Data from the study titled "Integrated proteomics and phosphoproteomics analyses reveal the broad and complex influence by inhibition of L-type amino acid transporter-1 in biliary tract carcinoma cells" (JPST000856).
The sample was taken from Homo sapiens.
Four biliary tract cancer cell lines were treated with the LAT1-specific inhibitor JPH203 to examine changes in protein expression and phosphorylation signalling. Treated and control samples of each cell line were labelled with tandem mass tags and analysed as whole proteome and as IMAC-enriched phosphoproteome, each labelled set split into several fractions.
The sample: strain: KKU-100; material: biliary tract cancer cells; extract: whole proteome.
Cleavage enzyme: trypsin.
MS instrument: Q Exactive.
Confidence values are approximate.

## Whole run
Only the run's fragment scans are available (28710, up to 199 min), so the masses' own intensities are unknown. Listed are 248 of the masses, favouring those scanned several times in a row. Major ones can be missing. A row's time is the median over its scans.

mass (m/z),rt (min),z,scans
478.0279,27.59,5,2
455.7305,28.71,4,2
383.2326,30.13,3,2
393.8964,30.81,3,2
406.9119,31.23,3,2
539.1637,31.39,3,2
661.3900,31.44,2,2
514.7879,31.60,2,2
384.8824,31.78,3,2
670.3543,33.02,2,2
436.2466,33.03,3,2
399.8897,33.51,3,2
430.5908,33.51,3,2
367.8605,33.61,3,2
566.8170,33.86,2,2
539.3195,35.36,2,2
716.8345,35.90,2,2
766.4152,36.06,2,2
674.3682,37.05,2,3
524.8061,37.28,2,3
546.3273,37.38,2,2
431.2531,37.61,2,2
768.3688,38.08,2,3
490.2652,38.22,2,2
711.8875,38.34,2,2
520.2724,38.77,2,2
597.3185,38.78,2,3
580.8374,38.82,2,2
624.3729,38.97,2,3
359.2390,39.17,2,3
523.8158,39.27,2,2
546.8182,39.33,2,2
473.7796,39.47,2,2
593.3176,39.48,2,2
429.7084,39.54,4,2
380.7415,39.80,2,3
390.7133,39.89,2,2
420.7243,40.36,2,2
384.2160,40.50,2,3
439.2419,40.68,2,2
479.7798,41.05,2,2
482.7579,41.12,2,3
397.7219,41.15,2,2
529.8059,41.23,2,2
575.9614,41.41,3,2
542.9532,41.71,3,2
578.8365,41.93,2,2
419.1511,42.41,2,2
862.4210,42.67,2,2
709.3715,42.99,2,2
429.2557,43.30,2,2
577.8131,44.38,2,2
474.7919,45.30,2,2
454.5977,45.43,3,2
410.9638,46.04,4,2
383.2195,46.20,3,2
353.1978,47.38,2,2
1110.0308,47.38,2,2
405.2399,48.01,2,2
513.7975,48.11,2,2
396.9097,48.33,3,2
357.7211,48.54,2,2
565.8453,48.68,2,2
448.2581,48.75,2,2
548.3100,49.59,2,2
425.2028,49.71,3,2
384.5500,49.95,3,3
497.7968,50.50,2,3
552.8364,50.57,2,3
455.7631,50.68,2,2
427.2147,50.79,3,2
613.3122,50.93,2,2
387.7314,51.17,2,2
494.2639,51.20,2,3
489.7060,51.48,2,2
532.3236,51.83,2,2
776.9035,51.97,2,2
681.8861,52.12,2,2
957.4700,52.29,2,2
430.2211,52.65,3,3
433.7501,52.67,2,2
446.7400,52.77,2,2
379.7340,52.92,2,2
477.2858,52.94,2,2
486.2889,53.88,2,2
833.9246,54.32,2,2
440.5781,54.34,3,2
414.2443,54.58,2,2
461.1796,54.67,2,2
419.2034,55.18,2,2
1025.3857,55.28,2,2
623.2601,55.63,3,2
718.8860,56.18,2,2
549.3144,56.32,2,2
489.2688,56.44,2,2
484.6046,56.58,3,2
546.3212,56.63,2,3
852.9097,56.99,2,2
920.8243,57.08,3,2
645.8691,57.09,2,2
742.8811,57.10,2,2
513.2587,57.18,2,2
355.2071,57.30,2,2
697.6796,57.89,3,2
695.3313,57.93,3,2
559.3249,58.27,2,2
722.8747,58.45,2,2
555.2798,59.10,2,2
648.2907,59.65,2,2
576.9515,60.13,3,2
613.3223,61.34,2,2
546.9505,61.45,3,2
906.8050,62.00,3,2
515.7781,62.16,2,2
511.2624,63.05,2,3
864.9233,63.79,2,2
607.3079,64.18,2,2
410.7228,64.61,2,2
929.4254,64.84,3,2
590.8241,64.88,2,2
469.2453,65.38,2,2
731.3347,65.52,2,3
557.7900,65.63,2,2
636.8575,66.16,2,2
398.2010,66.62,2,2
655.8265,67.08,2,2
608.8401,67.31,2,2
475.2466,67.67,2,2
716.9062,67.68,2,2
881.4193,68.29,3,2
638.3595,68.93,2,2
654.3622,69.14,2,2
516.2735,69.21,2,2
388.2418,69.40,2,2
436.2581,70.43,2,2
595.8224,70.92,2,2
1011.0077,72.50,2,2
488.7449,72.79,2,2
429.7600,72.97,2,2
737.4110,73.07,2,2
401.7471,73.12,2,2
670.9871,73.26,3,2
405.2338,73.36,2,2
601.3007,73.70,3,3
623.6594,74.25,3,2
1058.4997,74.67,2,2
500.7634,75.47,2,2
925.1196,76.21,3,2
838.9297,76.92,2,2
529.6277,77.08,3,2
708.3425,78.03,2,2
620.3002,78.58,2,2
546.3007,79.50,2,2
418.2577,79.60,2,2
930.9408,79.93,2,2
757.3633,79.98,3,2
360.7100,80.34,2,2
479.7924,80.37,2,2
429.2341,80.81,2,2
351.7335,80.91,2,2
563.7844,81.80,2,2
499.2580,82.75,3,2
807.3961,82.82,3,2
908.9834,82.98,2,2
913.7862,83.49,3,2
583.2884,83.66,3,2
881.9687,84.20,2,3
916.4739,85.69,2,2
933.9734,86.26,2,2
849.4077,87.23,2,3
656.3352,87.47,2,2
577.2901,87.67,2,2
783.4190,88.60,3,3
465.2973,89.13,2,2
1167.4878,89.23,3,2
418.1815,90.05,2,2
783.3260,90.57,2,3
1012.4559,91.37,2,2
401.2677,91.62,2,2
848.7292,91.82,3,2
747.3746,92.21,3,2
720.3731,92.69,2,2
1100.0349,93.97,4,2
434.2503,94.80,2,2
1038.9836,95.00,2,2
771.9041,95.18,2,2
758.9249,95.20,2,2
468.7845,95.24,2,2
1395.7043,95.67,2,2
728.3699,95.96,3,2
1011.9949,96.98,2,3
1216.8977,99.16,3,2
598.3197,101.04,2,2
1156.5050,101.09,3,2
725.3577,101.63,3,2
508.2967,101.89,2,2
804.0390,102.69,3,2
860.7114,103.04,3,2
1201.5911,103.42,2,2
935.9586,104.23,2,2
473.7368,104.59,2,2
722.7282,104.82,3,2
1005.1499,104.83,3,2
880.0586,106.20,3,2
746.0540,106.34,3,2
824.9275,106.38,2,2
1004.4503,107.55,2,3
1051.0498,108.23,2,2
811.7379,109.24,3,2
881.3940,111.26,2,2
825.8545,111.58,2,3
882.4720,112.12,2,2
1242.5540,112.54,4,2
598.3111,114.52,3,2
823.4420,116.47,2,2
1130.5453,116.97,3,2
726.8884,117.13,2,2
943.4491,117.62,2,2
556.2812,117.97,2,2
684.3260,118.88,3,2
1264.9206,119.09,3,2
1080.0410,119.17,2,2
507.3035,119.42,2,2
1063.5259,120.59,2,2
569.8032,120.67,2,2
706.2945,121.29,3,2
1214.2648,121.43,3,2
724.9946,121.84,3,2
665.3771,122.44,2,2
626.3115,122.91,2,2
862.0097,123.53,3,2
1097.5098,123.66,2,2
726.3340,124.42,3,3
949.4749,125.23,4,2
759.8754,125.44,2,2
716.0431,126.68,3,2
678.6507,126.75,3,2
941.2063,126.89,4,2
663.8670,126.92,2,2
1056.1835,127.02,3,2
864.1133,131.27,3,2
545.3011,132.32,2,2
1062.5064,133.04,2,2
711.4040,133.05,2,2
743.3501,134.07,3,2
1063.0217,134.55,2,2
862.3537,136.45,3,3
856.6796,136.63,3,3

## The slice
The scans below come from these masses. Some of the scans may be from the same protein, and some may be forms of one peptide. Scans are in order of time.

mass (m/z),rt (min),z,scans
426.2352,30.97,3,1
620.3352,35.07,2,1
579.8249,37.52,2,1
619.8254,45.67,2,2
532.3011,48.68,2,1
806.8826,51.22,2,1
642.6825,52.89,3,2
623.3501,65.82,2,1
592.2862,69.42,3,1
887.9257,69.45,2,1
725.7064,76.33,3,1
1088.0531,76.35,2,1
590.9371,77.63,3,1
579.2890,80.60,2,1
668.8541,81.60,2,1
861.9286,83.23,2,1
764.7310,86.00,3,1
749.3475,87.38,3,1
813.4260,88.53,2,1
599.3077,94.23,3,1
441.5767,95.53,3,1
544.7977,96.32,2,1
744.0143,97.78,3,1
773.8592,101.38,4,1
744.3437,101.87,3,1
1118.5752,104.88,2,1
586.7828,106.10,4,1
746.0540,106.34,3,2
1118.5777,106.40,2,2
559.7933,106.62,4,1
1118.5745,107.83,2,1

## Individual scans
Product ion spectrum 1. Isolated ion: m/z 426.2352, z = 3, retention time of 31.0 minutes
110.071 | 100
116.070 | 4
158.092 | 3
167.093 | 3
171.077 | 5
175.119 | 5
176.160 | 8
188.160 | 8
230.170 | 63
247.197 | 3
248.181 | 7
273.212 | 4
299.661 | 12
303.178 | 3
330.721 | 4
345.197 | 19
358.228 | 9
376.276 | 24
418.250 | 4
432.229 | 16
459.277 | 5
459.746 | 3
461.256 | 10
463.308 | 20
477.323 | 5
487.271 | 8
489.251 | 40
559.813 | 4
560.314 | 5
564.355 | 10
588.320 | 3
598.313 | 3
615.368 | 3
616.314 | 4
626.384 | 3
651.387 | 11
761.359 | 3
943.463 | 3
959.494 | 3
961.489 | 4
Sequence: [TMT6plex]-N[Deamidated]SGHSTSK[TMT6plex]
Probability: 0.99
Source protein: Centrosomal protein of 170 kDa (CEP170, Q5SW79)
Annotation:
110.071  Imm-H
230.170  cleaved tag
345.197  b(1)
376.276  y(1)
432.229  b(2)
461.256  a(3)
463.308  y(2)
489.251  b(3)
564.355  y(3)
651.387  y(4)

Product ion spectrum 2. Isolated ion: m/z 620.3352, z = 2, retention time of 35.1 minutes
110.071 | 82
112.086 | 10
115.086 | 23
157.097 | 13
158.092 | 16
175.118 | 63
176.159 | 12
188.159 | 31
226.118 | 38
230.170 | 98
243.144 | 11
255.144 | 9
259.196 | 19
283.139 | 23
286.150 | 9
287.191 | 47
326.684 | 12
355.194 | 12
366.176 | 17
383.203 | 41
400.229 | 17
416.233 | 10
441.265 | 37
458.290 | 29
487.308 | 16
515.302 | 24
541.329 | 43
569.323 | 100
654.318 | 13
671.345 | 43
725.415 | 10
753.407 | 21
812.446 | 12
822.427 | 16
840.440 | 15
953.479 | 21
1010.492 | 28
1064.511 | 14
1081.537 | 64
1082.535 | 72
Sequence: [TMT6plex]-GPGQPSSPQR
Probability: 0.99
Source protein: CD2 antigen cytoplasmic tail-binding protein 2 (CD2BP2, O95400)
Annotation:
112.086  Imm-R-NH3
158.092  y(1)-NH3
175.118  y(1)
226.118  internal QP
230.170  cleaved tag
259.196  a(1)
283.139  internal PGQ
286.150  y(2)-NH3
287.191  b(1)
383.203  y(3)-NH3
400.229  y(3)
441.265  b(3)
541.329  a(4)
569.323  b(4)
654.318  y(6)-NH3
671.345  y(6)
725.415  a(6)
753.407  b(6)
812.446  a(7)
822.427  b(7)-H2O
840.440  b(7)
953.479  y(9)

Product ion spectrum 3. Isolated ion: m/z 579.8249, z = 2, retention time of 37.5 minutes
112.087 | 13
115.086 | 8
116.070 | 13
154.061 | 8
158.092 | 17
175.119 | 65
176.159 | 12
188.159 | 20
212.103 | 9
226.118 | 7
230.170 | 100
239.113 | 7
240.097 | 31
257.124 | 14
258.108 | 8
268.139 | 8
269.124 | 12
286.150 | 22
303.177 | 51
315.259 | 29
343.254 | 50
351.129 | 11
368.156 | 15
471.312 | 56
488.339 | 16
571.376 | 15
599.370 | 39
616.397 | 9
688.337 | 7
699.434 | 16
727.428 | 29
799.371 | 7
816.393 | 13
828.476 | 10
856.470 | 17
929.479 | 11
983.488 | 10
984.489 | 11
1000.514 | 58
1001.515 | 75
Sequence: [TMT6plex]-LQQQEQR
Probability: 0.99
Source protein: Centrosomal protein of 170 kDa (CEP170, Q5SW79)
Annotation:
112.087  Imm-R-NH3
158.092  y(1)-NH3
175.119  y(1)
230.170  cleaved tag
240.097  internal QE-H2O
257.124  internal QQ
258.108  internal QE
286.150  y(2)-NH3
303.177  y(2)
315.259  a(1)
343.254  b(1)
471.312  b(2)
571.376  a(3)
599.370  b(3)
688.337  y(5)
699.434  a(4)
727.428  b(4)
799.371  y(6)-NH3
816.393  y(6)
828.476  a(5)
856.470  b(5)

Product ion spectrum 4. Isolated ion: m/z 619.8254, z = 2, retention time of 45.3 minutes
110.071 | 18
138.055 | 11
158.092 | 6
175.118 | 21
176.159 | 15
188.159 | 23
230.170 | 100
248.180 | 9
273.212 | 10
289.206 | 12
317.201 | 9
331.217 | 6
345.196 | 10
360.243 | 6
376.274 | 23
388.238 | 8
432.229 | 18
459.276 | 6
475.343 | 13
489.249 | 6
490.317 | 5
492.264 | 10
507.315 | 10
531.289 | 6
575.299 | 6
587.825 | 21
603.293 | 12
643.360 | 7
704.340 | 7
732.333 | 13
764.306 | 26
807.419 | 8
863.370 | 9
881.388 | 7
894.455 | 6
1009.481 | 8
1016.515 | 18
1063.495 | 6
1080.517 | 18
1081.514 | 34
Sequence: [TMT6plex]-SDGNEMK[TMT6plex]
Probability: 0.99
Source protein: Isoform 2 of Transformation/transcription domain-associated protein (TRRAP, Q9Y4A5-2)
Annotation:
230.170  cleaved tag
289.206  a(1)
317.201  b(1)
376.274  y(1)
432.229  b(2)
489.249  b(3)
507.315  y(2)
575.299  a(4)
603.293  b(4)
704.340  a(5)
732.333  b(5)
807.419  y(5)
863.370  b(6)

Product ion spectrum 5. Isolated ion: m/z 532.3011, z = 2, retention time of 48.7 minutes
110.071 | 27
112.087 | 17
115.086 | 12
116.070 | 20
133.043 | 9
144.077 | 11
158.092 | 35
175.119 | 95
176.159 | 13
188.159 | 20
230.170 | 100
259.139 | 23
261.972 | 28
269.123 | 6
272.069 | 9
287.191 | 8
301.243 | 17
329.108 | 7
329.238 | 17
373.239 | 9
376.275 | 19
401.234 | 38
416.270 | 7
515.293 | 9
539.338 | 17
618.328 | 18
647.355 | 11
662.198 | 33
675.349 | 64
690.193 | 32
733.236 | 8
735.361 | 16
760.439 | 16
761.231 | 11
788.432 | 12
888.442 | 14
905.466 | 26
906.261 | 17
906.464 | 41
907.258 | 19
Sequence: [TMT6plex]-VSN[Deamidated]SGITR
Probability: 0.95
Source protein: T-complex protein 1 subunit delta (CCT4, P50991)
Annotation:
112.087  Imm-R-NH3
158.092  y(1)-NH3
175.119  y(1)
230.170  cleaved tag
259.139  y(2)-NH3
301.243  a(1)
329.238  b(1)
416.270  b(2)
515.293  y(5)-H2O
618.328  b(4)
647.355  a(5)
675.349  b(5)
735.361  y(7)
760.439  a(6)
788.432  b(6)

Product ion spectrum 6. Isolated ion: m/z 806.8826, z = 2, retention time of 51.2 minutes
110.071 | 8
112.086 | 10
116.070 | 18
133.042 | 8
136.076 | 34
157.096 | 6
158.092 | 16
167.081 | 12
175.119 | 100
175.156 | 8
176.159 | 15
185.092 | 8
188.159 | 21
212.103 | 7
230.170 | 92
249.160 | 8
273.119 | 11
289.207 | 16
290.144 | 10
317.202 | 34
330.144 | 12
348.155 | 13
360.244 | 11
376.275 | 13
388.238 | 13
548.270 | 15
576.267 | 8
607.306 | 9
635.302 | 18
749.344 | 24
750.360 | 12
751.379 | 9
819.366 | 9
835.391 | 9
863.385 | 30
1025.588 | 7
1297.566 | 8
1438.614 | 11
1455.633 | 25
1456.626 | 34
Sequence: [TMT6plex]-SAC[Carbamidomethyl]SNNPSYIDR
Probability: 0.98
Source protein: Isoform 2 of Transformation/transcription domain-associated protein (TRRAP, Q9Y4A5-2) (or a close relative)
Annotation:
112.086  Imm-R-NH3
133.042  Imm-C(cam)
136.076  Imm-Y
157.096  internal PS-CO
158.092  y(1)-NH3
167.081  internal PS-H2O
175.119  y(1)
185.092  internal PS
212.103  internal NP
230.170  cleaved tag
273.119  y(2)-NH3
289.207  a(1)
290.144  y(2)
317.202  b(1)
330.144  internal PSY-H2O
348.155  internal PSY
360.244  a(2)
388.238  b(2)
548.270  b(3)
576.267  internal PSYID
607.306  a(4)
635.302  b(4)
749.344  b(5)
835.391  a(6)
863.385  b(6)

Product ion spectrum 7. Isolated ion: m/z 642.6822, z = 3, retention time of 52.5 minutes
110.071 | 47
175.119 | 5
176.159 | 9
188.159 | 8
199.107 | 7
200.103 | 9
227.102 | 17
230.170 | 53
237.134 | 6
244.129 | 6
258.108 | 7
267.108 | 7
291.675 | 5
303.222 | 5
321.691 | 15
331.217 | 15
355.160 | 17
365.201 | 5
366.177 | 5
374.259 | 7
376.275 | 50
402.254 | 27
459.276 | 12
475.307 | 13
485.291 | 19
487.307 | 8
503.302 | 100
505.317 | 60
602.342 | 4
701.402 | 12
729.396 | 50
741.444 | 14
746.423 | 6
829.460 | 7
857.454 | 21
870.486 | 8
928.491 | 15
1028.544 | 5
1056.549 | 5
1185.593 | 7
Sequence: [TMT6plex]-TATPQ[Deamidated]QAQEVHEK[TMT6plex]
Probability: 0.95
Source protein: Triosephosphate isomerase (TPI1, P60174)
Annotation:
110.071  Imm-H
199.107  internal TP
200.103  internal QA
227.102  internal PQ[Deamidated]
230.170  cleaved tag
237.134  internal VH
258.108  internal Q[Deamidated]Q
267.108  internal HE
303.222  a(1)
321.691  y(3)++
331.217  b(1)
355.160  internal PQ[Deamidated]Q
366.177  internal EVH
374.259  a(2)
376.275  y(1)
402.254  b(2)
475.307  a(3)
485.291  b(3)-H2O
487.307  y(2)-H2O
503.302  b(3)
505.317  y(2)
701.402  a(5)
729.396  b(5)
741.444  y(4)
829.460  a(6)
857.454  b(6)
870.486  y(5)
928.491  b(7)
1056.549  b(8)
1185.593  b(9)

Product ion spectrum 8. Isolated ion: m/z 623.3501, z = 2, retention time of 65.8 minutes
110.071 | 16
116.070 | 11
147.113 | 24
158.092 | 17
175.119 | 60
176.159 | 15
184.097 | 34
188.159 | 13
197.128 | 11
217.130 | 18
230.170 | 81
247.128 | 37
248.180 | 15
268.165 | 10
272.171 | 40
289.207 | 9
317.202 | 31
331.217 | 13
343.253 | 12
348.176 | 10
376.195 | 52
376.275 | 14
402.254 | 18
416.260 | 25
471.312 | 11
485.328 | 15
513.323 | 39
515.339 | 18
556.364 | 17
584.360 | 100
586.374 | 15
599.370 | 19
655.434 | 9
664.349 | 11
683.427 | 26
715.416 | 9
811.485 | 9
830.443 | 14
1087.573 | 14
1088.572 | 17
Sequence: [TMT6plex]-TALAEDQLR
Probability: 0.90
Source protein: GRIP and coiled-coil domain-containing protein 1 (GCC1, Q96CN9)
Annotation:
158.092  y(1)-NH3
175.119  y(1)
230.170  cleaved tag
331.217  b(1)
402.254  b(2)
416.260  y(3)
515.339  b(3)
586.374  b(4)
715.416  b(5)
830.443  b(6)

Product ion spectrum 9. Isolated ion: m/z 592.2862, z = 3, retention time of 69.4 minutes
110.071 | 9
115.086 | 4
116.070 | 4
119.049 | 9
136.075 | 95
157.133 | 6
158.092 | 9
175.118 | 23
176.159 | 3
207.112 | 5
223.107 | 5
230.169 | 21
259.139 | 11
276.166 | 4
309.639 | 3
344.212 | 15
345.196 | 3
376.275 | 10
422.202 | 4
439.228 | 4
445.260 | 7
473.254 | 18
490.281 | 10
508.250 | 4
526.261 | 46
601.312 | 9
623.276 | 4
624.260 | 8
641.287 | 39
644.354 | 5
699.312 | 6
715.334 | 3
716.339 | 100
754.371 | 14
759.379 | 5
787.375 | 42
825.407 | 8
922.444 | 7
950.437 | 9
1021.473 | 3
Sequence: [TMT6plex]-NEQDAYAIN[Deamidated]SYTR
Probability: 0.99
Source protein: Acetyl-CoA acetyltransferase, mitochondrial (ACAT1, P24752)
Annotation:
136.075  Imm-Y
158.092  y(1)-NH3
175.118  y(1)
230.169  cleaved tag
259.139  y(2)-NH3
276.166  y(2)
344.212  b(1)
422.202  y(3)-NH3
439.228  y(3)
445.260  a(2)
473.254  b(2)
508.250  y(4)-H2O
526.261  y(4)
601.312  b(3)
623.276  y(5)-H2O
624.260  y(5)-NH3
641.287  y(5)
699.312  b(4)-NH3
716.339  b(4)
754.371  y(6)
759.379  a(5)
787.375  b(5)
825.407  y(7)
922.444  a(6)
950.437  b(6)
1021.473  b(7)

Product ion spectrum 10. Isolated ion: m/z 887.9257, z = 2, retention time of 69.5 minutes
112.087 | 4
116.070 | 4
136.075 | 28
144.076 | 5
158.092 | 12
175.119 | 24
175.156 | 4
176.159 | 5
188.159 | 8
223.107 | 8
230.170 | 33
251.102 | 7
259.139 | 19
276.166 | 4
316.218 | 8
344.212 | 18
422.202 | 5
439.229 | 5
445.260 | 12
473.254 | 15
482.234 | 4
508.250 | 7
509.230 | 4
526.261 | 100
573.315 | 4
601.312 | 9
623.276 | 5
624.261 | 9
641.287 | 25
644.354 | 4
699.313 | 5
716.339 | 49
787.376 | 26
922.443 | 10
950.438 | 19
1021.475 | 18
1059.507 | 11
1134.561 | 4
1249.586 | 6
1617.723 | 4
Same neutral mass as scan 9, at another charge and at about the same time. The peaks in common include scan 9's b(5), b(6), b(7), y(1), y(2), y(3), y(4) and y(5).
Sequence: [TMT6plex]-NEQDAYAIN[Deamidated]SYTR
Probability: 0.99
Source protein: Acetyl-CoA acetyltransferase, mitochondrial (ACAT1, P24752)
Annotation:
112.087  Imm-R-NH3
136.075  Imm-Y
158.092  y(1)-NH3
175.119  y(1)
223.107  internal SY-CO
230.170  cleaved tag
251.102  internal SY
259.139  y(2)-NH3
276.166  y(2)
316.218  a(1)
344.212  b(1)
422.202  y(3)-NH3
439.229  y(3)
445.260  a(2)
473.254  b(2)
508.250  y(4)-H2O
509.230  y(4)-NH3
526.261  y(4)
573.315  a(3)
601.312  b(3)
623.276  y(5)-H2O
624.261  y(5)-NH3
641.287  y(5)
699.313  b(4)-NH3
716.339  b(4)
787.376  b(5)
922.443  a(6)
950.438  b(6)
1021.475  b(7)
1059.507  y(9)
1134.561  b(8)
1249.586  b(9)

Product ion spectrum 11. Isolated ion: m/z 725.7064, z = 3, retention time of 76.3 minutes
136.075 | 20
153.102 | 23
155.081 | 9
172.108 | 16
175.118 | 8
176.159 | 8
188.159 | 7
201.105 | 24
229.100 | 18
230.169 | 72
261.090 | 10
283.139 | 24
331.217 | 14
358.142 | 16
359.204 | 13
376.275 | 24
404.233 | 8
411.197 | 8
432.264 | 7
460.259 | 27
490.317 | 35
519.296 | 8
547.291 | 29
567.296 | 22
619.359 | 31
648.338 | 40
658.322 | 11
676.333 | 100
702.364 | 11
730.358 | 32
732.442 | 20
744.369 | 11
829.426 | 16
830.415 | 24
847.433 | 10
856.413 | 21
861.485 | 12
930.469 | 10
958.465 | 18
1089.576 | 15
Sequence: [TMT6plex]-TESEPGQQPMELENK[TMT6plex]
Probability: 0.99
Source protein: FAST kinase domain-containing protein 5, mitochondrial (FASTKD5, Q7L8L6)
Annotation:
155.081  internal PG
201.105  internal PM-CO
229.100  internal PM
230.169  cleaved tag
261.090  internal ME
283.139  internal PGQ
331.217  b(1)
358.142  internal PME
376.275  y(1)
411.197  internal PGQQ
432.264  a(2)
460.259  b(2)
490.317  y(2)
519.296  a(3)
547.291  b(3)
619.359  y(3)
648.338  a(4)
658.322  b(4)-H2O
676.333  b(4)
732.442  y(4)
861.485  y(5)
930.469  a(7)
958.465  b(7)
1089.576  y(7)

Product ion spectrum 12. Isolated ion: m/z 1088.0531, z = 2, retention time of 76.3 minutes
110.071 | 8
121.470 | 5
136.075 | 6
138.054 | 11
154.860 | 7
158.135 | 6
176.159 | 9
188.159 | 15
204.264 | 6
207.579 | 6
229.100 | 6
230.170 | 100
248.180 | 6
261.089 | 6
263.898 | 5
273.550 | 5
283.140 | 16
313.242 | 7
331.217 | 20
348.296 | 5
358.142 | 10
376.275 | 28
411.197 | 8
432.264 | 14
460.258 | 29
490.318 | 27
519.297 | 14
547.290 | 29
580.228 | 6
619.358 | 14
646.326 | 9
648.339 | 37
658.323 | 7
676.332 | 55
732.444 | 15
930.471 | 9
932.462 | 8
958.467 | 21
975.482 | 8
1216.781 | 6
Same neutral mass as scan 11, at another charge and at about the same time. Shared peaks include scan 11's b(2), b(3), b(4), b(7), y(1), y(2), y(3) and y(4).
Sequence: [TMT6plex]-TESEPGQQPMELENK[TMT6plex]
Probability: 0.99
Source protein: FAST kinase domain-containing protein 5, mitochondrial (FASTKD5, Q7L8L6)
Annotation:
229.100  internal PM
230.170  cleaved tag
261.089  internal ME
283.140  internal PGQ
331.217  b(1)
358.142  internal PME
376.275  y(1)
411.197  internal PGQQ
432.264  a(2)
460.258  b(2)
490.318  y(2)
519.297  a(3)
547.290  b(3)
619.358  y(3)
648.339  a(4)
658.323  b(4)-H2O
676.332  b(4)
732.444  y(4)
930.471  a(7)
958.467  b(7)

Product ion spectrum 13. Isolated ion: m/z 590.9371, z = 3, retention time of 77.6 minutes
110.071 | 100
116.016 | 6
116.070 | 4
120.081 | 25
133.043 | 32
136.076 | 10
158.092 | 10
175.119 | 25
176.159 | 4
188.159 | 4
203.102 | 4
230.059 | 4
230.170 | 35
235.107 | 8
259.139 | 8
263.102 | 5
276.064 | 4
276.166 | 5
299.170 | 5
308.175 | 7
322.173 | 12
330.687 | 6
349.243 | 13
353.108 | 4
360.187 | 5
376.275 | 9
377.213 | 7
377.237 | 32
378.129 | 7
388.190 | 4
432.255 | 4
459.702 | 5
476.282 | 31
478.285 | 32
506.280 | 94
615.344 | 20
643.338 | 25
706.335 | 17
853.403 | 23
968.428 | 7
Sequence: [TMT6plex]-FEHC[Carbamidomethyl]N[Deamidated]FN[Deamidated]DVTTR
Probability: 0.99
Source protein: CD59 glycoprotein (CD59, P13987)
Annotation:
110.071  Imm-H
120.081  Imm-F
133.043  Imm-C(cam)
158.092  y(1)-NH3
175.119  y(1)
203.102  internal TT
230.170  cleaved tag
235.107  internal N[Deamidated]F-CO
259.139  y(2)-NH3
263.102  internal N[Deamidated]F
276.064  internal C[Carbamidomethyl]N[Deamidated]
276.166  y(2)
322.173  b(3)++
349.243  a(1)
360.187  y(3)-NH3
377.213  y(3)
377.237  b(1)
378.129  internal N[Deamidated]FN[Deamidated]
459.702  b(5)++
476.282  y(4)
478.285  a(2)
506.280  b(2)
615.344  a(3)
643.338  b(3)
706.335  y(6)
853.403  y(7)
968.428  y(8)

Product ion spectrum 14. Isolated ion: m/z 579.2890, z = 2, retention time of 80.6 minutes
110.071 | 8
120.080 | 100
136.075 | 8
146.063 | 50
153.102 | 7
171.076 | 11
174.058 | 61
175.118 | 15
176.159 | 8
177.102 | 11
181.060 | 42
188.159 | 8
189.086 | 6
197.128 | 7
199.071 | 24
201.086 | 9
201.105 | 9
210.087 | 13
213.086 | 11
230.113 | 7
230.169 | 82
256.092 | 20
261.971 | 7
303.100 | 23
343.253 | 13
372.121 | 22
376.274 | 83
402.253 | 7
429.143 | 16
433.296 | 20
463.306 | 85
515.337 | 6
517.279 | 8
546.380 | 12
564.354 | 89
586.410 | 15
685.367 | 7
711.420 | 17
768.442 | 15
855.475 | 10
Sequence: [Acetyl]-MESGFTSK[TMT6plex]
Probability: 0.99
Source protein: Nicotinamide N-methyltransferase (NNMT, P40261)
Annotation:
120.080  Imm-F
146.063  a(1)
171.076  internal TS-H2O
174.058  b(1)
189.086  internal TS
230.169  cleaved tag
303.100  b(2)
372.121  b(3)-H2O
376.274  y(1)
429.143  b(4)-H2O
463.306  y(2)
564.354  y(3)
711.420  y(4)
768.442  y(5)
855.475  y(6)

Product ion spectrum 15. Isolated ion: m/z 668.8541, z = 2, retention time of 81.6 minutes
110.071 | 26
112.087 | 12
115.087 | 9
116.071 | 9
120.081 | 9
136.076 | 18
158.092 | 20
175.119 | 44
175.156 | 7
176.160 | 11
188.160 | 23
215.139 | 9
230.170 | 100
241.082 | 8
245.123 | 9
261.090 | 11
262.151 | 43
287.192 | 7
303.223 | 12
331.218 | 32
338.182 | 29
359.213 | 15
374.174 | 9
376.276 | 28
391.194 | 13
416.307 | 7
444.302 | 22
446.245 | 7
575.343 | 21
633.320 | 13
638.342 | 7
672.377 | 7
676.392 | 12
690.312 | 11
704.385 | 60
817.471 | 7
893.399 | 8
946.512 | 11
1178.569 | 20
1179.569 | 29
Sequence: [TMT6plex]-TIMEIEESR
Probability: 0.99
Source protein: Inhibitor of Bruton tyrosine kinase (IBTK, Q9P2D0)
Annotation:
112.087  Imm-R-NH3
158.092  y(1)-NH3
175.119  y(1)
230.170  cleaved tag
245.123  y(2)-NH3
261.090  internal ME
262.151  y(2)
303.223  a(1)
331.218  b(1)
374.174  internal IME
391.194  y(3)
416.307  a(2)
444.302  b(2)
575.343  b(3)
633.320  y(5)
676.392  a(4)
704.385  b(4)
817.471  b(5)
893.399  y(7)
946.512  b(6)

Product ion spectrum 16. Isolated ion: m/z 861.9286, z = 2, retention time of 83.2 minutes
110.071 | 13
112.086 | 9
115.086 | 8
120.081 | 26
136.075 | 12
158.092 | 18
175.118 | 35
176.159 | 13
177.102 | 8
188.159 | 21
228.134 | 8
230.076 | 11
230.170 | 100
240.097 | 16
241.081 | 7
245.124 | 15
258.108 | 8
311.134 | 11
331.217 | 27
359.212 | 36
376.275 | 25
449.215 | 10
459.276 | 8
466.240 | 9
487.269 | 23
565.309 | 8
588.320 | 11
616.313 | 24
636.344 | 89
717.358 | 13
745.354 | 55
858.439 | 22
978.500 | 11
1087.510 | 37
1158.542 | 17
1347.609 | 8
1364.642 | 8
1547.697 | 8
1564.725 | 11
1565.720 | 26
Sequence: [TMT6plex]-EQEELNDAVGFSR
Probability: 0.99
Source protein: Poly(A)-specific ribonuclease PARN (PARN, O95453)
Annotation:
112.086  Imm-R-NH3
120.081  Imm-F
158.092  y(1)-NH3
175.118  y(1)
228.134  internal LN
230.076  internal ND
230.170  cleaved tag
240.097  internal QE-H2O
245.124  y(2)-NH3
258.108  internal QE
331.217  a(1)
359.212  b(1)
449.215  y(4)-NH3
459.276  a(2)
466.240  y(4)
487.269  b(2)
565.309  y(5)
588.320  a(3)
616.313  b(3)
636.344  y(6)
717.358  a(4)
745.354  b(4)
858.439  b(5)
978.500  y(9)
1087.510  b(7)
1158.542  b(8)
1347.609  y(12)-NH3
1364.642  y(12)

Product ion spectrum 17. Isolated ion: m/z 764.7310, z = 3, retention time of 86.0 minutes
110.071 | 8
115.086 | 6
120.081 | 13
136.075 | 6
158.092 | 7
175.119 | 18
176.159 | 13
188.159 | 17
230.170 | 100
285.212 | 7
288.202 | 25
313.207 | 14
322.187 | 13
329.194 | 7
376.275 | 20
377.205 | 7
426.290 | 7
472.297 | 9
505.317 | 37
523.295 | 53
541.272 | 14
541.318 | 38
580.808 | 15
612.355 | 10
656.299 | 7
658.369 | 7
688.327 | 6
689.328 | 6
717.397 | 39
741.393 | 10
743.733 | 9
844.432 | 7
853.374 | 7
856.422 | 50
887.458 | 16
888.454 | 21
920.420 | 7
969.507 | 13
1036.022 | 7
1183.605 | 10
Sequence: [TMT6plex]-M[Oxidation]LDAEDIVN[Deamidated]TARPDEK[TMT6plex]
Probability: 0.98
Source protein: Alpha-actinin-4 (ACTN4, O43707)
Annotation:
230.170  cleaved tag
329.194  internal TAR
376.275  y(1)
377.205  b(1)
426.290  b(2)-CH4SO
505.317  y(2)
523.295  y(7)++
541.318  b(3)-CH4SO
580.808  y(8)++
612.355  b(4)-CH4SO
717.397  y(4)
741.393  b(5)-CH4SO
844.432  y(13)++
856.422  b(6)-CH4SO
920.420  b(6)
969.507  b(7)-CH4SO
1183.605  b(9)-CH4SO

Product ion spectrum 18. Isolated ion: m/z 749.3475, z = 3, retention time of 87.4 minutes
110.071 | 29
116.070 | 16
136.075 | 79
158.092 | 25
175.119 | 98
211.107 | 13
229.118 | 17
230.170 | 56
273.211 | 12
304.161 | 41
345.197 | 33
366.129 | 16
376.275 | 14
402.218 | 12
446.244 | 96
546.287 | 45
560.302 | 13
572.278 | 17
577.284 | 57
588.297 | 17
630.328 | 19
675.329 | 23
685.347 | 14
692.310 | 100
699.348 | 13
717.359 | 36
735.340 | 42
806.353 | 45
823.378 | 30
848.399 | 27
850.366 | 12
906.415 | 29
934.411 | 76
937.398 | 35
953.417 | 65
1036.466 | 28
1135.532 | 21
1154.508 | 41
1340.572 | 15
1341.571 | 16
Sequence: [TMT6plex]-TDMDNQIVVSDYAQM[Oxidation]DR
Probability: 0.90
Source protein: T-complex protein 1 subunit delta (CCT4, P50991)
Annotation:
136.075  Imm-Y
158.092  y(1)-NH3
175.119  y(1)
230.170  cleaved tag
366.129  internal SDY
446.244  b(2)
572.278  y(5)-CH4SO
577.284  b(3)
692.310  b(4)
735.340  y(6)-CH4SO
806.353  b(5)
850.366  y(7)-CH4SO
906.415  a(6)
934.411  b(6)
937.398  y(8)-CH4SO
1036.466  y(9)-CH4SO
1135.532  y(10)-CH4SO

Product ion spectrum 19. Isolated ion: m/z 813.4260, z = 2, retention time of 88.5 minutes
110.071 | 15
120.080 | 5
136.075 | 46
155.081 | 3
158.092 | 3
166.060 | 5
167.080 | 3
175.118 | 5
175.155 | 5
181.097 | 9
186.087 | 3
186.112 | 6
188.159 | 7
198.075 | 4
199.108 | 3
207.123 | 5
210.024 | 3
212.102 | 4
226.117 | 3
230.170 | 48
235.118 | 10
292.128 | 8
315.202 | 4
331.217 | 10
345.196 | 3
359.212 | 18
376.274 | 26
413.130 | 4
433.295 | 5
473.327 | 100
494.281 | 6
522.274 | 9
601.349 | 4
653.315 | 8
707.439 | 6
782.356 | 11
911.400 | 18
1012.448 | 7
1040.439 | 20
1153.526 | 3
Sequence: [TMT6plex]-EYMEEEIPK[TMT6plex]
Probability: 0.99
Source protein: Isoform 2 of Transformation/transcription domain-associated protein (TRRAP, Q9Y4A5-2) (or a close relative)
Annotation:
136.075  Imm-Y
230.170  cleaved tag
331.217  a(1)
359.212  b(1)
376.274  y(1)
473.327  y(2)
494.281  a(2)
522.274  b(2)
653.315  b(3)
782.356  b(4)
911.400  b(5)
1012.448  a(6)
1040.439  b(6)
1153.526  b(7)

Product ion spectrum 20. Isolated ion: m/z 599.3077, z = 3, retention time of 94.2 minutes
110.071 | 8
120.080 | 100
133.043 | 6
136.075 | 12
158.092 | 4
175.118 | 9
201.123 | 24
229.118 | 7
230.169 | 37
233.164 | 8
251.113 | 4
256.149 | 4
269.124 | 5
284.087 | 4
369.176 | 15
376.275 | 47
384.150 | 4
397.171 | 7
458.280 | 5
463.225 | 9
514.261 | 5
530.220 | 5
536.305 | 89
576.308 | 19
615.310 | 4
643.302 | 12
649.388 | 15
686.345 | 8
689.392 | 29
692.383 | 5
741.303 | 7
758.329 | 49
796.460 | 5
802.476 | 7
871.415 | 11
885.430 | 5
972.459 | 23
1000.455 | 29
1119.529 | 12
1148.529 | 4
Sequence: DIEREDIEFIC[Carbamidomethyl]K[TMT6plex]
Probability: 0.99
Source protein: T-complex protein 1 subunit delta (CCT4, P50991)
Annotation:
120.080  Imm-F
133.043  Imm-C(cam)
201.123  a(2)
229.118  b(2)
230.169  cleaved tag
376.275  y(1)
514.261  b(4)
530.220  internal ERED
536.305  y(2)
615.310  a(5)
643.302  b(5)
649.388  y(3)
741.303  b(6)-NH3
758.329  b(6)
796.460  y(4)
871.415  b(7)
972.459  a(8)
1000.455  b(8)

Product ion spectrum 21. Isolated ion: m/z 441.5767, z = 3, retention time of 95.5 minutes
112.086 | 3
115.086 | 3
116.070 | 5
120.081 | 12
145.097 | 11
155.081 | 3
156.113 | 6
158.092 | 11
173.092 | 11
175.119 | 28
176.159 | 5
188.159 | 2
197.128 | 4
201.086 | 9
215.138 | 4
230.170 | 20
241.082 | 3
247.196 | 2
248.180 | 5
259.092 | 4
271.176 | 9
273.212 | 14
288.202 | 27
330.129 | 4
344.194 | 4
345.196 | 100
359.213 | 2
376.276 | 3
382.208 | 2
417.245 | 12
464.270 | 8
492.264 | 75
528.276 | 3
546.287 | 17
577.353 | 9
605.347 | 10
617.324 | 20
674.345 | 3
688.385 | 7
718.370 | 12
Sequence: [TMT6plex]-N[Deamidated]FITAEELR
Probability: 0.99
Source protein: Alpha-actinin-4 (ACTN4, O43707)
Annotation:
112.086  Imm-R-NH3
120.081  Imm-F
145.097  internal TA-CO
155.081  internal TA-H2O
158.092  y(1)-NH3
173.092  internal TA
175.119  y(1)
197.128  internal IT-H2O
201.086  internal AE
215.138  internal IT
230.170  cleaved tag
241.082  internal EE-H2O
259.092  internal EE
271.176  y(2)-NH3
288.202  y(2)
330.129  internal AEE
345.196  b(1)
417.245  y(3)
464.270  a(2)
492.264  b(2)
528.276  y(4)-H2O
546.287  y(4)
577.353  a(3)
605.347  b(3)
617.324  y(5)
688.385  b(4)-H2O
718.370  y(6)

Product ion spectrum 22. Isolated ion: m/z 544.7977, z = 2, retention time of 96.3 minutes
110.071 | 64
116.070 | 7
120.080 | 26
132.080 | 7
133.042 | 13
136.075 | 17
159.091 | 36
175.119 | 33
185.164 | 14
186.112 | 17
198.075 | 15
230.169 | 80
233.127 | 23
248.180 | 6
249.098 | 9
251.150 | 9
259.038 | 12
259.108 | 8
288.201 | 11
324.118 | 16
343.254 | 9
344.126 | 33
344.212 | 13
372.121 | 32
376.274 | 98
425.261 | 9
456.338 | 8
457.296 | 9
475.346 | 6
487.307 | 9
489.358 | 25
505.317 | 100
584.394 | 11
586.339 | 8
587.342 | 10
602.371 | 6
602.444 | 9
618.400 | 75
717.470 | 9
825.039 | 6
Sequence: no reliable match

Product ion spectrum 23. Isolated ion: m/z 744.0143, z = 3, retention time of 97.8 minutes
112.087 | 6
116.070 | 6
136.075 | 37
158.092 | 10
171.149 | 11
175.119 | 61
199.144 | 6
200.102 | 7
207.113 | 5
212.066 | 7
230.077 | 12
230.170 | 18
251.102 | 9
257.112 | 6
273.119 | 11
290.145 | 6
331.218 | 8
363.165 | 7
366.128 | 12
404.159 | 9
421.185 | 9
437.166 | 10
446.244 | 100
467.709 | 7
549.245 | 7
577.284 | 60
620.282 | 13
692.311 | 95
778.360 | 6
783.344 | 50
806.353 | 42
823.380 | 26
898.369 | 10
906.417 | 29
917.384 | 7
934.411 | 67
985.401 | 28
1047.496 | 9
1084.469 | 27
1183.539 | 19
Compared with scan 18, the neutral mass is about 16.00 Da lighter. The peaks in common include scan 18's b(2), b(3), b(4), b(5), b(6) and y(1).
Sequence: [TMT6plex]-TDMDNQIVVSDYAQMDR
Probability: 0.99
Source protein: T-complex protein 1 subunit delta (CCT4, P50991)
Annotation:
112.087  Imm-R-NH3
136.075  Imm-Y
158.092  y(1)-NH3
171.149  internal VV-CO
175.119  y(1)
199.144  internal VV
200.102  internal AQ
230.077  internal DN
230.170  cleaved tag
273.119  y(2)-NH3
290.145  y(2)
331.218  b(1)
363.165  internal YAQ
366.128  internal SDY
404.159  y(3)-NH3
421.185  y(3)
437.166  internal SDYA
446.244  b(2)
549.245  y(4)
577.284  b(3)
620.282  y(5)
692.311  b(4)
778.360  a(5)
783.344  y(6)
806.353  b(5)
898.369  y(7)
906.417  a(6)
917.384  b(6)-NH3
934.411  b(6)
985.401  y(8)
1047.496  b(7)
1084.469  y(9)
1183.539  y(10)

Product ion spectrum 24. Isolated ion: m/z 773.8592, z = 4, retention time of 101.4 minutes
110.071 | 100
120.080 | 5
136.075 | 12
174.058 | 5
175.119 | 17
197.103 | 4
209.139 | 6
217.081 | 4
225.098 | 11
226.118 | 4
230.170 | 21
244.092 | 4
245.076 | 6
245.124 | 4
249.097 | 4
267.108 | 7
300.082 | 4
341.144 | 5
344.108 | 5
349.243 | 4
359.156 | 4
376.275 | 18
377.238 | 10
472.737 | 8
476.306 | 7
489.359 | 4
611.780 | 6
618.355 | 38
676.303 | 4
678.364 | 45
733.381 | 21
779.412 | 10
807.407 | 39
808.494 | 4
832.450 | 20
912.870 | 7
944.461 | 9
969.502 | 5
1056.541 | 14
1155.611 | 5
Sequence: [TMT6plex]-FVSDEHYDENEDDLVSHVDGSVISR
Probability: 0.99
Source protein: Nectin-3 (NECTIN3, Q9NQS3)
Annotation:
110.071  Imm-H
120.080  Imm-F
136.075  Imm-Y
175.119  y(1)
197.103  internal SH-CO
217.081  internal DE-CO
225.098  internal SH
230.170  cleaved tag
244.092  internal EN
245.076  internal DE
245.124  y(2)-NH3
249.097  internal EH-H2O
267.108  internal EH
349.243  a(1)
359.156  internal VDGS
377.238  b(1)
472.737  b(6)++
476.306  b(2)
611.780  b(8)++
618.355  y(6)
676.303  b(9)++
678.364  b(4)
733.381  y(7)
779.412  a(5)
807.407  b(5)
832.450  y(8)
912.870  b(13)++
944.461  b(6)
969.502  y(9)
1056.541  y(10)
1155.611  y(11)

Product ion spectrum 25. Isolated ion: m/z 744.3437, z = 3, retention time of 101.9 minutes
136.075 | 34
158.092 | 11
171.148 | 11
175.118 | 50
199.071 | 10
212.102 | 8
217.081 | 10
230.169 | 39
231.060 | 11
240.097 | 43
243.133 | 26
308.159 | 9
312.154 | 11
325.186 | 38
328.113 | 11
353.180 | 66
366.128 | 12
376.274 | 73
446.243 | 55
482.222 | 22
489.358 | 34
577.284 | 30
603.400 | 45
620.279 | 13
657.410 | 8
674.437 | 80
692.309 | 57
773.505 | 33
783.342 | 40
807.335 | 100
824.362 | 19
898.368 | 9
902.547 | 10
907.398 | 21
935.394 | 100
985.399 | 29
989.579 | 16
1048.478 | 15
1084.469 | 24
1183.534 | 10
Compared with scan 23, the neutral mass is about 0.99 Da heavier. The peaks in common include that scan's b(4), y(1), y(5), y(6), y(7), y(8), y(9) and y(10). Moved by the same mass: that scan's b(5) to 807.335, b(6) to 935.394, b(7) to 1048.478.
Sequence: [TMT6plex]-TDMDN[Deamidated]QIVVSDYAQMDR
Probability: 0.99
Source protein: T-complex protein 1 subunit delta (CCT4, P50991)
Annotation:
136.075  Imm-Y
158.092  y(1)-NH3
175.118  y(1)
230.169  cleaved tag
231.060  internal DN[Deamidated]
366.128  internal SDY
446.243  b(2)
577.284  b(3)
620.279  y(5)
692.309  b(4)
783.342  y(6)
807.335  b(5)
898.368  y(7)
907.398  a(6)
935.394  b(6)
985.399  y(8)
1048.478  b(7)
1084.469  y(9)
1183.534  y(10)

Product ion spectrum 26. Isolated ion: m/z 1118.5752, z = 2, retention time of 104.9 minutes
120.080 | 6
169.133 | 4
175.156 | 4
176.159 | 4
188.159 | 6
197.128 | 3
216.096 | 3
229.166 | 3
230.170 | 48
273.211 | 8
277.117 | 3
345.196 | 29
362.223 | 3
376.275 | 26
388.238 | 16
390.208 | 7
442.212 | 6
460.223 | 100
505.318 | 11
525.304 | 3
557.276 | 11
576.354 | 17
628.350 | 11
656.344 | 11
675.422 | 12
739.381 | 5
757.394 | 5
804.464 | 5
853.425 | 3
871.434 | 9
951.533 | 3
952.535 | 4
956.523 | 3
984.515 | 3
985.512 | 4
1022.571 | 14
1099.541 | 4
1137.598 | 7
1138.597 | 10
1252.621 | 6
Sequence: [TMT6plex]-DDPVTNLN[Deamidated]N[Deamidated]AFEVAEK[TMT6plex]
Probability: 0.99
Source protein: Alpha-actinin-4 (ACTN4, O43707)
Annotation:
120.080  Imm-F
169.133  internal PV-CO
197.128  internal PV
216.096  internal TN
230.170  cleaved tag
277.117  internal FE
345.196  b(1)
376.275  y(1)
442.212  b(2)-H2O
460.223  b(2)
505.318  y(2)
525.304  internal PVTNL
557.276  b(3)
576.354  y(3)
628.350  a(4)
656.344  b(4)
675.422  y(4)
739.381  b(5)-H2O
757.394  b(5)
804.464  y(5)
853.425  b(6)-H2O
871.434  b(6)
951.533  y(6)
956.523  a(7)
984.515  b(7)
985.512  b(7) 13C
1022.571  y(7)
1099.541  b(8)
1137.598  y(8)
1138.597  y(8) 13C
1252.621  y(9)

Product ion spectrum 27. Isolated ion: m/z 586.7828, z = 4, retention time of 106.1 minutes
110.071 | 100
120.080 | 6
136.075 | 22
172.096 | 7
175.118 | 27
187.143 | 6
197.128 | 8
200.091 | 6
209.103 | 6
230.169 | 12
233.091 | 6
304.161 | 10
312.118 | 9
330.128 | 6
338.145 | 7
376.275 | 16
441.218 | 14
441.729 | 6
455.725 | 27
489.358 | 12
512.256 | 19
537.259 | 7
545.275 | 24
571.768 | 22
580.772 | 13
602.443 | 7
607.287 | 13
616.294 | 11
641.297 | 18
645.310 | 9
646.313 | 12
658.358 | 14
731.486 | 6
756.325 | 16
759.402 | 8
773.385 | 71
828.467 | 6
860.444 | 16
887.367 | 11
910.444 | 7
Sequence: [TMT6plex]-EADLDHYSAIIMDEAHER
Probability: 0.99
Source protein: Pre-mRNA-splicing factor ATP-dependent RNA helicase PRP16 (DHX38, Q92620)
Annotation:
110.071  Imm-H
136.075  Imm-Y
175.118  y(1)
209.103  internal AH
230.169  cleaved tag
304.161  y(2)
338.145  internal EAH
441.218  y(3)
455.725  b(6)++
512.256  y(4)
537.259  b(7)++
545.275  b(3)
571.768  b(8)-H2O++
580.772  b(8)++
607.287  b(9)-H2O++
616.294  b(9)++
641.297  y(5)
658.358  b(4)
756.325  y(6)
773.385  b(5)
887.367  y(7)
910.444  b(6)

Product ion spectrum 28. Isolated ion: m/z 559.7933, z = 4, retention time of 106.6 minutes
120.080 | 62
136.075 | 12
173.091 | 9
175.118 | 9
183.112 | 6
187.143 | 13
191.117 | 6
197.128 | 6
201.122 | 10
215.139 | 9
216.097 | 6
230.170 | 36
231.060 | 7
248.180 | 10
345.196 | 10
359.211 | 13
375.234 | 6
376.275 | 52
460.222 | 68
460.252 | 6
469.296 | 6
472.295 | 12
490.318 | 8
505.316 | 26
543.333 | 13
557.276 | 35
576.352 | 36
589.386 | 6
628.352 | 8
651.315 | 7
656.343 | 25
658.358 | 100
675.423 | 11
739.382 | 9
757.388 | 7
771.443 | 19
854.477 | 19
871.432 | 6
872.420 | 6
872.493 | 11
Sequence: [TMT6plex]-DDPVTNLN[Deamidated]NAFEVAEK[TMT6plex] selected as M+1
Probability: 0.45
Other contenders: [TMT6plex]-DDPVTNLNN[Deamidated]AFEVAEK[TMT6plex] selected as M+1 - 0.40; something else - 0.15
Source protein: Alpha-actinin-4 (ACTN4, O43707)
Annotation (top candidate):
120.080  Imm-F
183.112  internal VT-H2O
197.128  internal PV
201.122  internal VT
216.097  internal TN
230.170  cleaved tag
345.196  b(1)
376.275  y(1)
460.222  b(2)
505.316  y(2)
557.276  b(3)
576.352  y(3)
628.352  a(4)
656.343  b(4)
675.423  y(4)
739.382  b(5)-H2O
757.388  b(5)
871.432  b(6)

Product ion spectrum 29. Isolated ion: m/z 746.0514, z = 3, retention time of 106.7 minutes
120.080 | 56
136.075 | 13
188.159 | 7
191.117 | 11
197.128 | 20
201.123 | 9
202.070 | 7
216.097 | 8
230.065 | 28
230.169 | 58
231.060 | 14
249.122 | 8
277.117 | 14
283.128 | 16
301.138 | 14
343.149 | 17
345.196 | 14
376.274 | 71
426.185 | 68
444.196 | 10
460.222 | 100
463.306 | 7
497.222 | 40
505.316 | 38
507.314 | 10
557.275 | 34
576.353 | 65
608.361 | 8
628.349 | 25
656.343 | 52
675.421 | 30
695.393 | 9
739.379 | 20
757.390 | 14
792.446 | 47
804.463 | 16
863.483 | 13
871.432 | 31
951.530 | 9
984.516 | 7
The same neutral mass as scan 26, in a different charge state, but 2 min later. The peaks in common include that scan's b(6), b(7), y(1), y(2), y(3), y(4), y(5) and y(6).
Sequence: [TMT6plex]-DDPVTNLN[Deamidated]N[Deamidated]AFEVAEK[TMT6plex]
Probability: 0.90
Source protein: Alpha-actinin-4 (ACTN4, O43707)
Annotation:
120.080  Imm-F
197.128  internal PV
201.123  internal VT
216.097  internal TN
230.169  cleaved tag
231.060  internal N[Deamidated]N[Deamidated]
249.122  internal FE-CO
277.117  internal FE
345.196  b(1)
376.274  y(1)
460.222  b(2)
505.316  y(2)
557.275  b(3)
576.353  y(3)
628.349  a(4)
656.343  b(4)
675.421  y(4)
739.379  b(5)-H2O
757.390  b(5)
804.463  y(5)
871.432  b(6)
951.530  y(6)
984.516  b(7)

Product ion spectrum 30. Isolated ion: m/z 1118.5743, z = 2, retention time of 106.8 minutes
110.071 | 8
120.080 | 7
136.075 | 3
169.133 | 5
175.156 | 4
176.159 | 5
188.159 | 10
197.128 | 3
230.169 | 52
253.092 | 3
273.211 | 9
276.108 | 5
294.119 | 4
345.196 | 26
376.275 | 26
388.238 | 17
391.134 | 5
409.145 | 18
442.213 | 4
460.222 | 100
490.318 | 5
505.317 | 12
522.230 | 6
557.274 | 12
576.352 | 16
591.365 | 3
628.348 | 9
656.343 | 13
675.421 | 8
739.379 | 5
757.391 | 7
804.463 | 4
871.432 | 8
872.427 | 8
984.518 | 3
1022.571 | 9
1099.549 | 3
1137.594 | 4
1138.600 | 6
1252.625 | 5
Same neutral mass as scan 29, at another charge and at about the same time. The peaks in common include that scan's b(5), b(6), b(7), y(1), y(2), y(3), y(4) and y(5).
Sequence: [TMT6plex]-DDPVTNLN[Deamidated]N[Deamidated]AFEVAEK[TMT6plex]
Probability: 0.99
Source protein: Alpha-actinin-4 (ACTN4, O43707)
Annotation:
120.080  Imm-F
169.133  internal PV-CO
197.128  internal PV
230.169  cleaved tag
345.196  b(1)
376.275  y(1)
442.213  b(2)-H2O
460.222  b(2)
505.317  y(2)
557.274  b(3)
576.352  y(3)
628.348  a(4)
656.343  b(4)
675.421  y(4)
739.379  b(5)-H2O
757.391  b(5)
804.463  y(5)
871.432  b(6)
984.518  b(7)
1022.571  y(7)
1099.549  b(8)
1137.594  y(8)
1252.625  y(9)

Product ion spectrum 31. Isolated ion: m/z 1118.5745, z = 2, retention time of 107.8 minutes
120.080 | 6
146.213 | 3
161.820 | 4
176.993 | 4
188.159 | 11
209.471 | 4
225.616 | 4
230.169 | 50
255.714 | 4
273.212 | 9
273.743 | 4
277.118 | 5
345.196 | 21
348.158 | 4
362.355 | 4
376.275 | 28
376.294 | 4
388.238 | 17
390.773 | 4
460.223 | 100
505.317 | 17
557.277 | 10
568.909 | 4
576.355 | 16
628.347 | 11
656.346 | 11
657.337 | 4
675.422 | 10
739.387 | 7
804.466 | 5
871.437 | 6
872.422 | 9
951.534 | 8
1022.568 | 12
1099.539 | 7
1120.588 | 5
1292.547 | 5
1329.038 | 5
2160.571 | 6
Same precursor as scan 30. Shared peaks include scan 30's b(6), b(8), y(1), y(2), y(3), y(4), y(5) and y(7).
Sequence: [TMT6plex]-DDPVTNLN[Deamidated]N[Deamidated]AFEVAEK[TMT6plex]
Probability: 0.65
Other contenders: [TMT6plex]-DDPVTN[Deamidated]LNN[Deamidated]AFEVAEK[TMT6plex] - 0.30
Positional isomers that this scan does not fully resolve.
Source protein: Alpha-actinin-4 (ACTN4, O43707)
Annotation (top candidate):
120.080  Imm-F
230.169  cleaved tag
277.118  internal FE
345.196  b(1)
376.275  y(1)
460.223  b(2)
505.317  y(2)
557.277  b(3)
576.355  y(3)
628.347  a(4)
656.346  b(4)
675.422  y(4)
739.387  b(5)-H2O
804.466  y(5)
871.437  b(6)
951.534  y(6)
1022.568  y(7)
1099.539  b(8)

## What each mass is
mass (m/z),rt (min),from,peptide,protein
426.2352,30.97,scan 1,[TMT6plex]-N[Deamidated]SGHSTSK[TMT6plex],CEP170
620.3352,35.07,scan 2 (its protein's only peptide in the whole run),[TMT6plex]-GPGQPSSPQR,CD2BP2 (rests on one peptide)
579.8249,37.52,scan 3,[TMT6plex]-LQQQEQR,CEP170
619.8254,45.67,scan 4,[TMT6plex]-SDGNEMK[TMT6plex],TRRAP
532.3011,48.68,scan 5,[TMT6plex]-VSN[Deamidated]SGITR,CCT4
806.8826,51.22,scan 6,[TMT6plex]-SAC[Carbamidomethyl]SNNPSYIDR,TRRAP (or a close relative)
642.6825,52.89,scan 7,[TMT6plex]-TATPQ[Deamidated]QAQEVHEK[TMT6plex],TPI1
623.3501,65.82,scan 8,[TMT6plex]-TALAEDQLR,GCC1
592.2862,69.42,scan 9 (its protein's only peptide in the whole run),[TMT6plex]-NEQDAYAIN[Deamidated]SYTR,ACAT1 (rests on one peptide)
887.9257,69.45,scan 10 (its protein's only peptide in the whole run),[TMT6plex]-NEQDAYAIN[Deamidated]SYTR,ACAT1 (rests on one peptide)
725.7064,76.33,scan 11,[TMT6plex]-TESEPGQQPMELENK[TMT6plex],FASTKD5
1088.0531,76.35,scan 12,[TMT6plex]-TESEPGQQPMELENK[TMT6plex],FASTKD5
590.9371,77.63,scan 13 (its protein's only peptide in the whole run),[TMT6plex]-FEHC[Carbamidomethyl]N[Deamidated]FN[Deamidated]DVTTR,CD59 (rests on one peptide)
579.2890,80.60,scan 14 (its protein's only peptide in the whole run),[Acetyl]-MESGFTSK[TMT6plex],NNMT (rests on one peptide)
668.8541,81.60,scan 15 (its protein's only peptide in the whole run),[TMT6plex]-TIMEIEESR,IBTK (rests on one peptide)
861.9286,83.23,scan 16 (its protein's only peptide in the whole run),[TMT6plex]-EQEELNDAVGFSR,PARN (rests on one peptide)
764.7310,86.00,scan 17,[TMT6plex]-M[Oxidation]LDAEDIVN[Deamidated]TARPDEK[TMT6plex],ACTN4
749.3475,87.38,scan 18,[TMT6plex]-TDMDNQIVVSDYAQM[Oxidation]DR,CCT4
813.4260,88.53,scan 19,[TMT6plex]-EYMEEEIPK[TMT6plex],TRRAP (or a close relative)
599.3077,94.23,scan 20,DIEREDIEFIC[Carbamidomethyl]K[TMT6plex],CCT4
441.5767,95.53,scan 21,[TMT6plex]-N[Deamidated]FITAEELR,ACTN4
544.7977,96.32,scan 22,unassigned,-
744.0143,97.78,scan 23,[TMT6plex]-TDMDNQIVVSDYAQMDR,CCT4
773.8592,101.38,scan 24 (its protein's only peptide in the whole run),[TMT6plex]-FVSDEHYDENEDDLVSHVDGSVISR,NECTIN3 (rests on one peptide)
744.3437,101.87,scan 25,[TMT6plex]-TDMDN[Deamidated]QIVVSDYAQMDR,CCT4
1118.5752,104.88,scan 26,[TMT6plex]-DDPVTNLN[Deamidated]N[Deamidated]AFEVAEK[TMT6plex],ACTN4
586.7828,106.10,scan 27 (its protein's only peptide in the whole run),[TMT6plex]-EADLDHYSAIIMDEAHER,DHX38 (rests on one peptide)
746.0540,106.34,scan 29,[TMT6plex]-DDPVTNLN[Deamidated]N[Deamidated]AFEVAEK[TMT6plex],ACTN4
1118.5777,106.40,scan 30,[TMT6plex]-DDPVTNLN[Deamidated]N[Deamidated]AFEVAEK[TMT6plex],ACTN4
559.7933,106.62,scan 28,[TMT6plex]-DDPVTNLN[Deamidated]NAFEVAEK[TMT6plex] selected as M+1 (uncertain),ACTN4
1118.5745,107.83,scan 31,[TMT6plex]-DDPVTNLN[Deamidated]N[Deamidated]AFEVAEK[TMT6plex] (site uncertain),ACTN4

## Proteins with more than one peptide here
- Scans 1 and 3: 2 peptides of Centrosomal protein of 170 kDa (CEP170, Q5SW79). These scans cover residues 748-754 and 791-798 of its 1584 residues.
- Scans 4, 6 and 19: 3 peptides of Isoform 2 of Transformation/transcription domain-associated protein (TRRAP, Q9Y4A5-2). These scans cover residues 1488-1494, 1716-1724 and 2259-2270 of its 3830 residues. 2 of the peptides could also come from a close relative.
- Scans 5, 18, 20, 23 and 25: 3 peptides of T-complex protein 1 subunit delta (CCT4, P50991). These scans cover residues 233-240, 258-274 and 327-338 of its 539 residues.
- Scans 17, 21, 26, 28, 29, 30 and 31: 3 peptides of Alpha-actinin-4 (ACTN4, O43707). These scans cover residues 218-233, 240-255 and 860-868 of its 911 residues.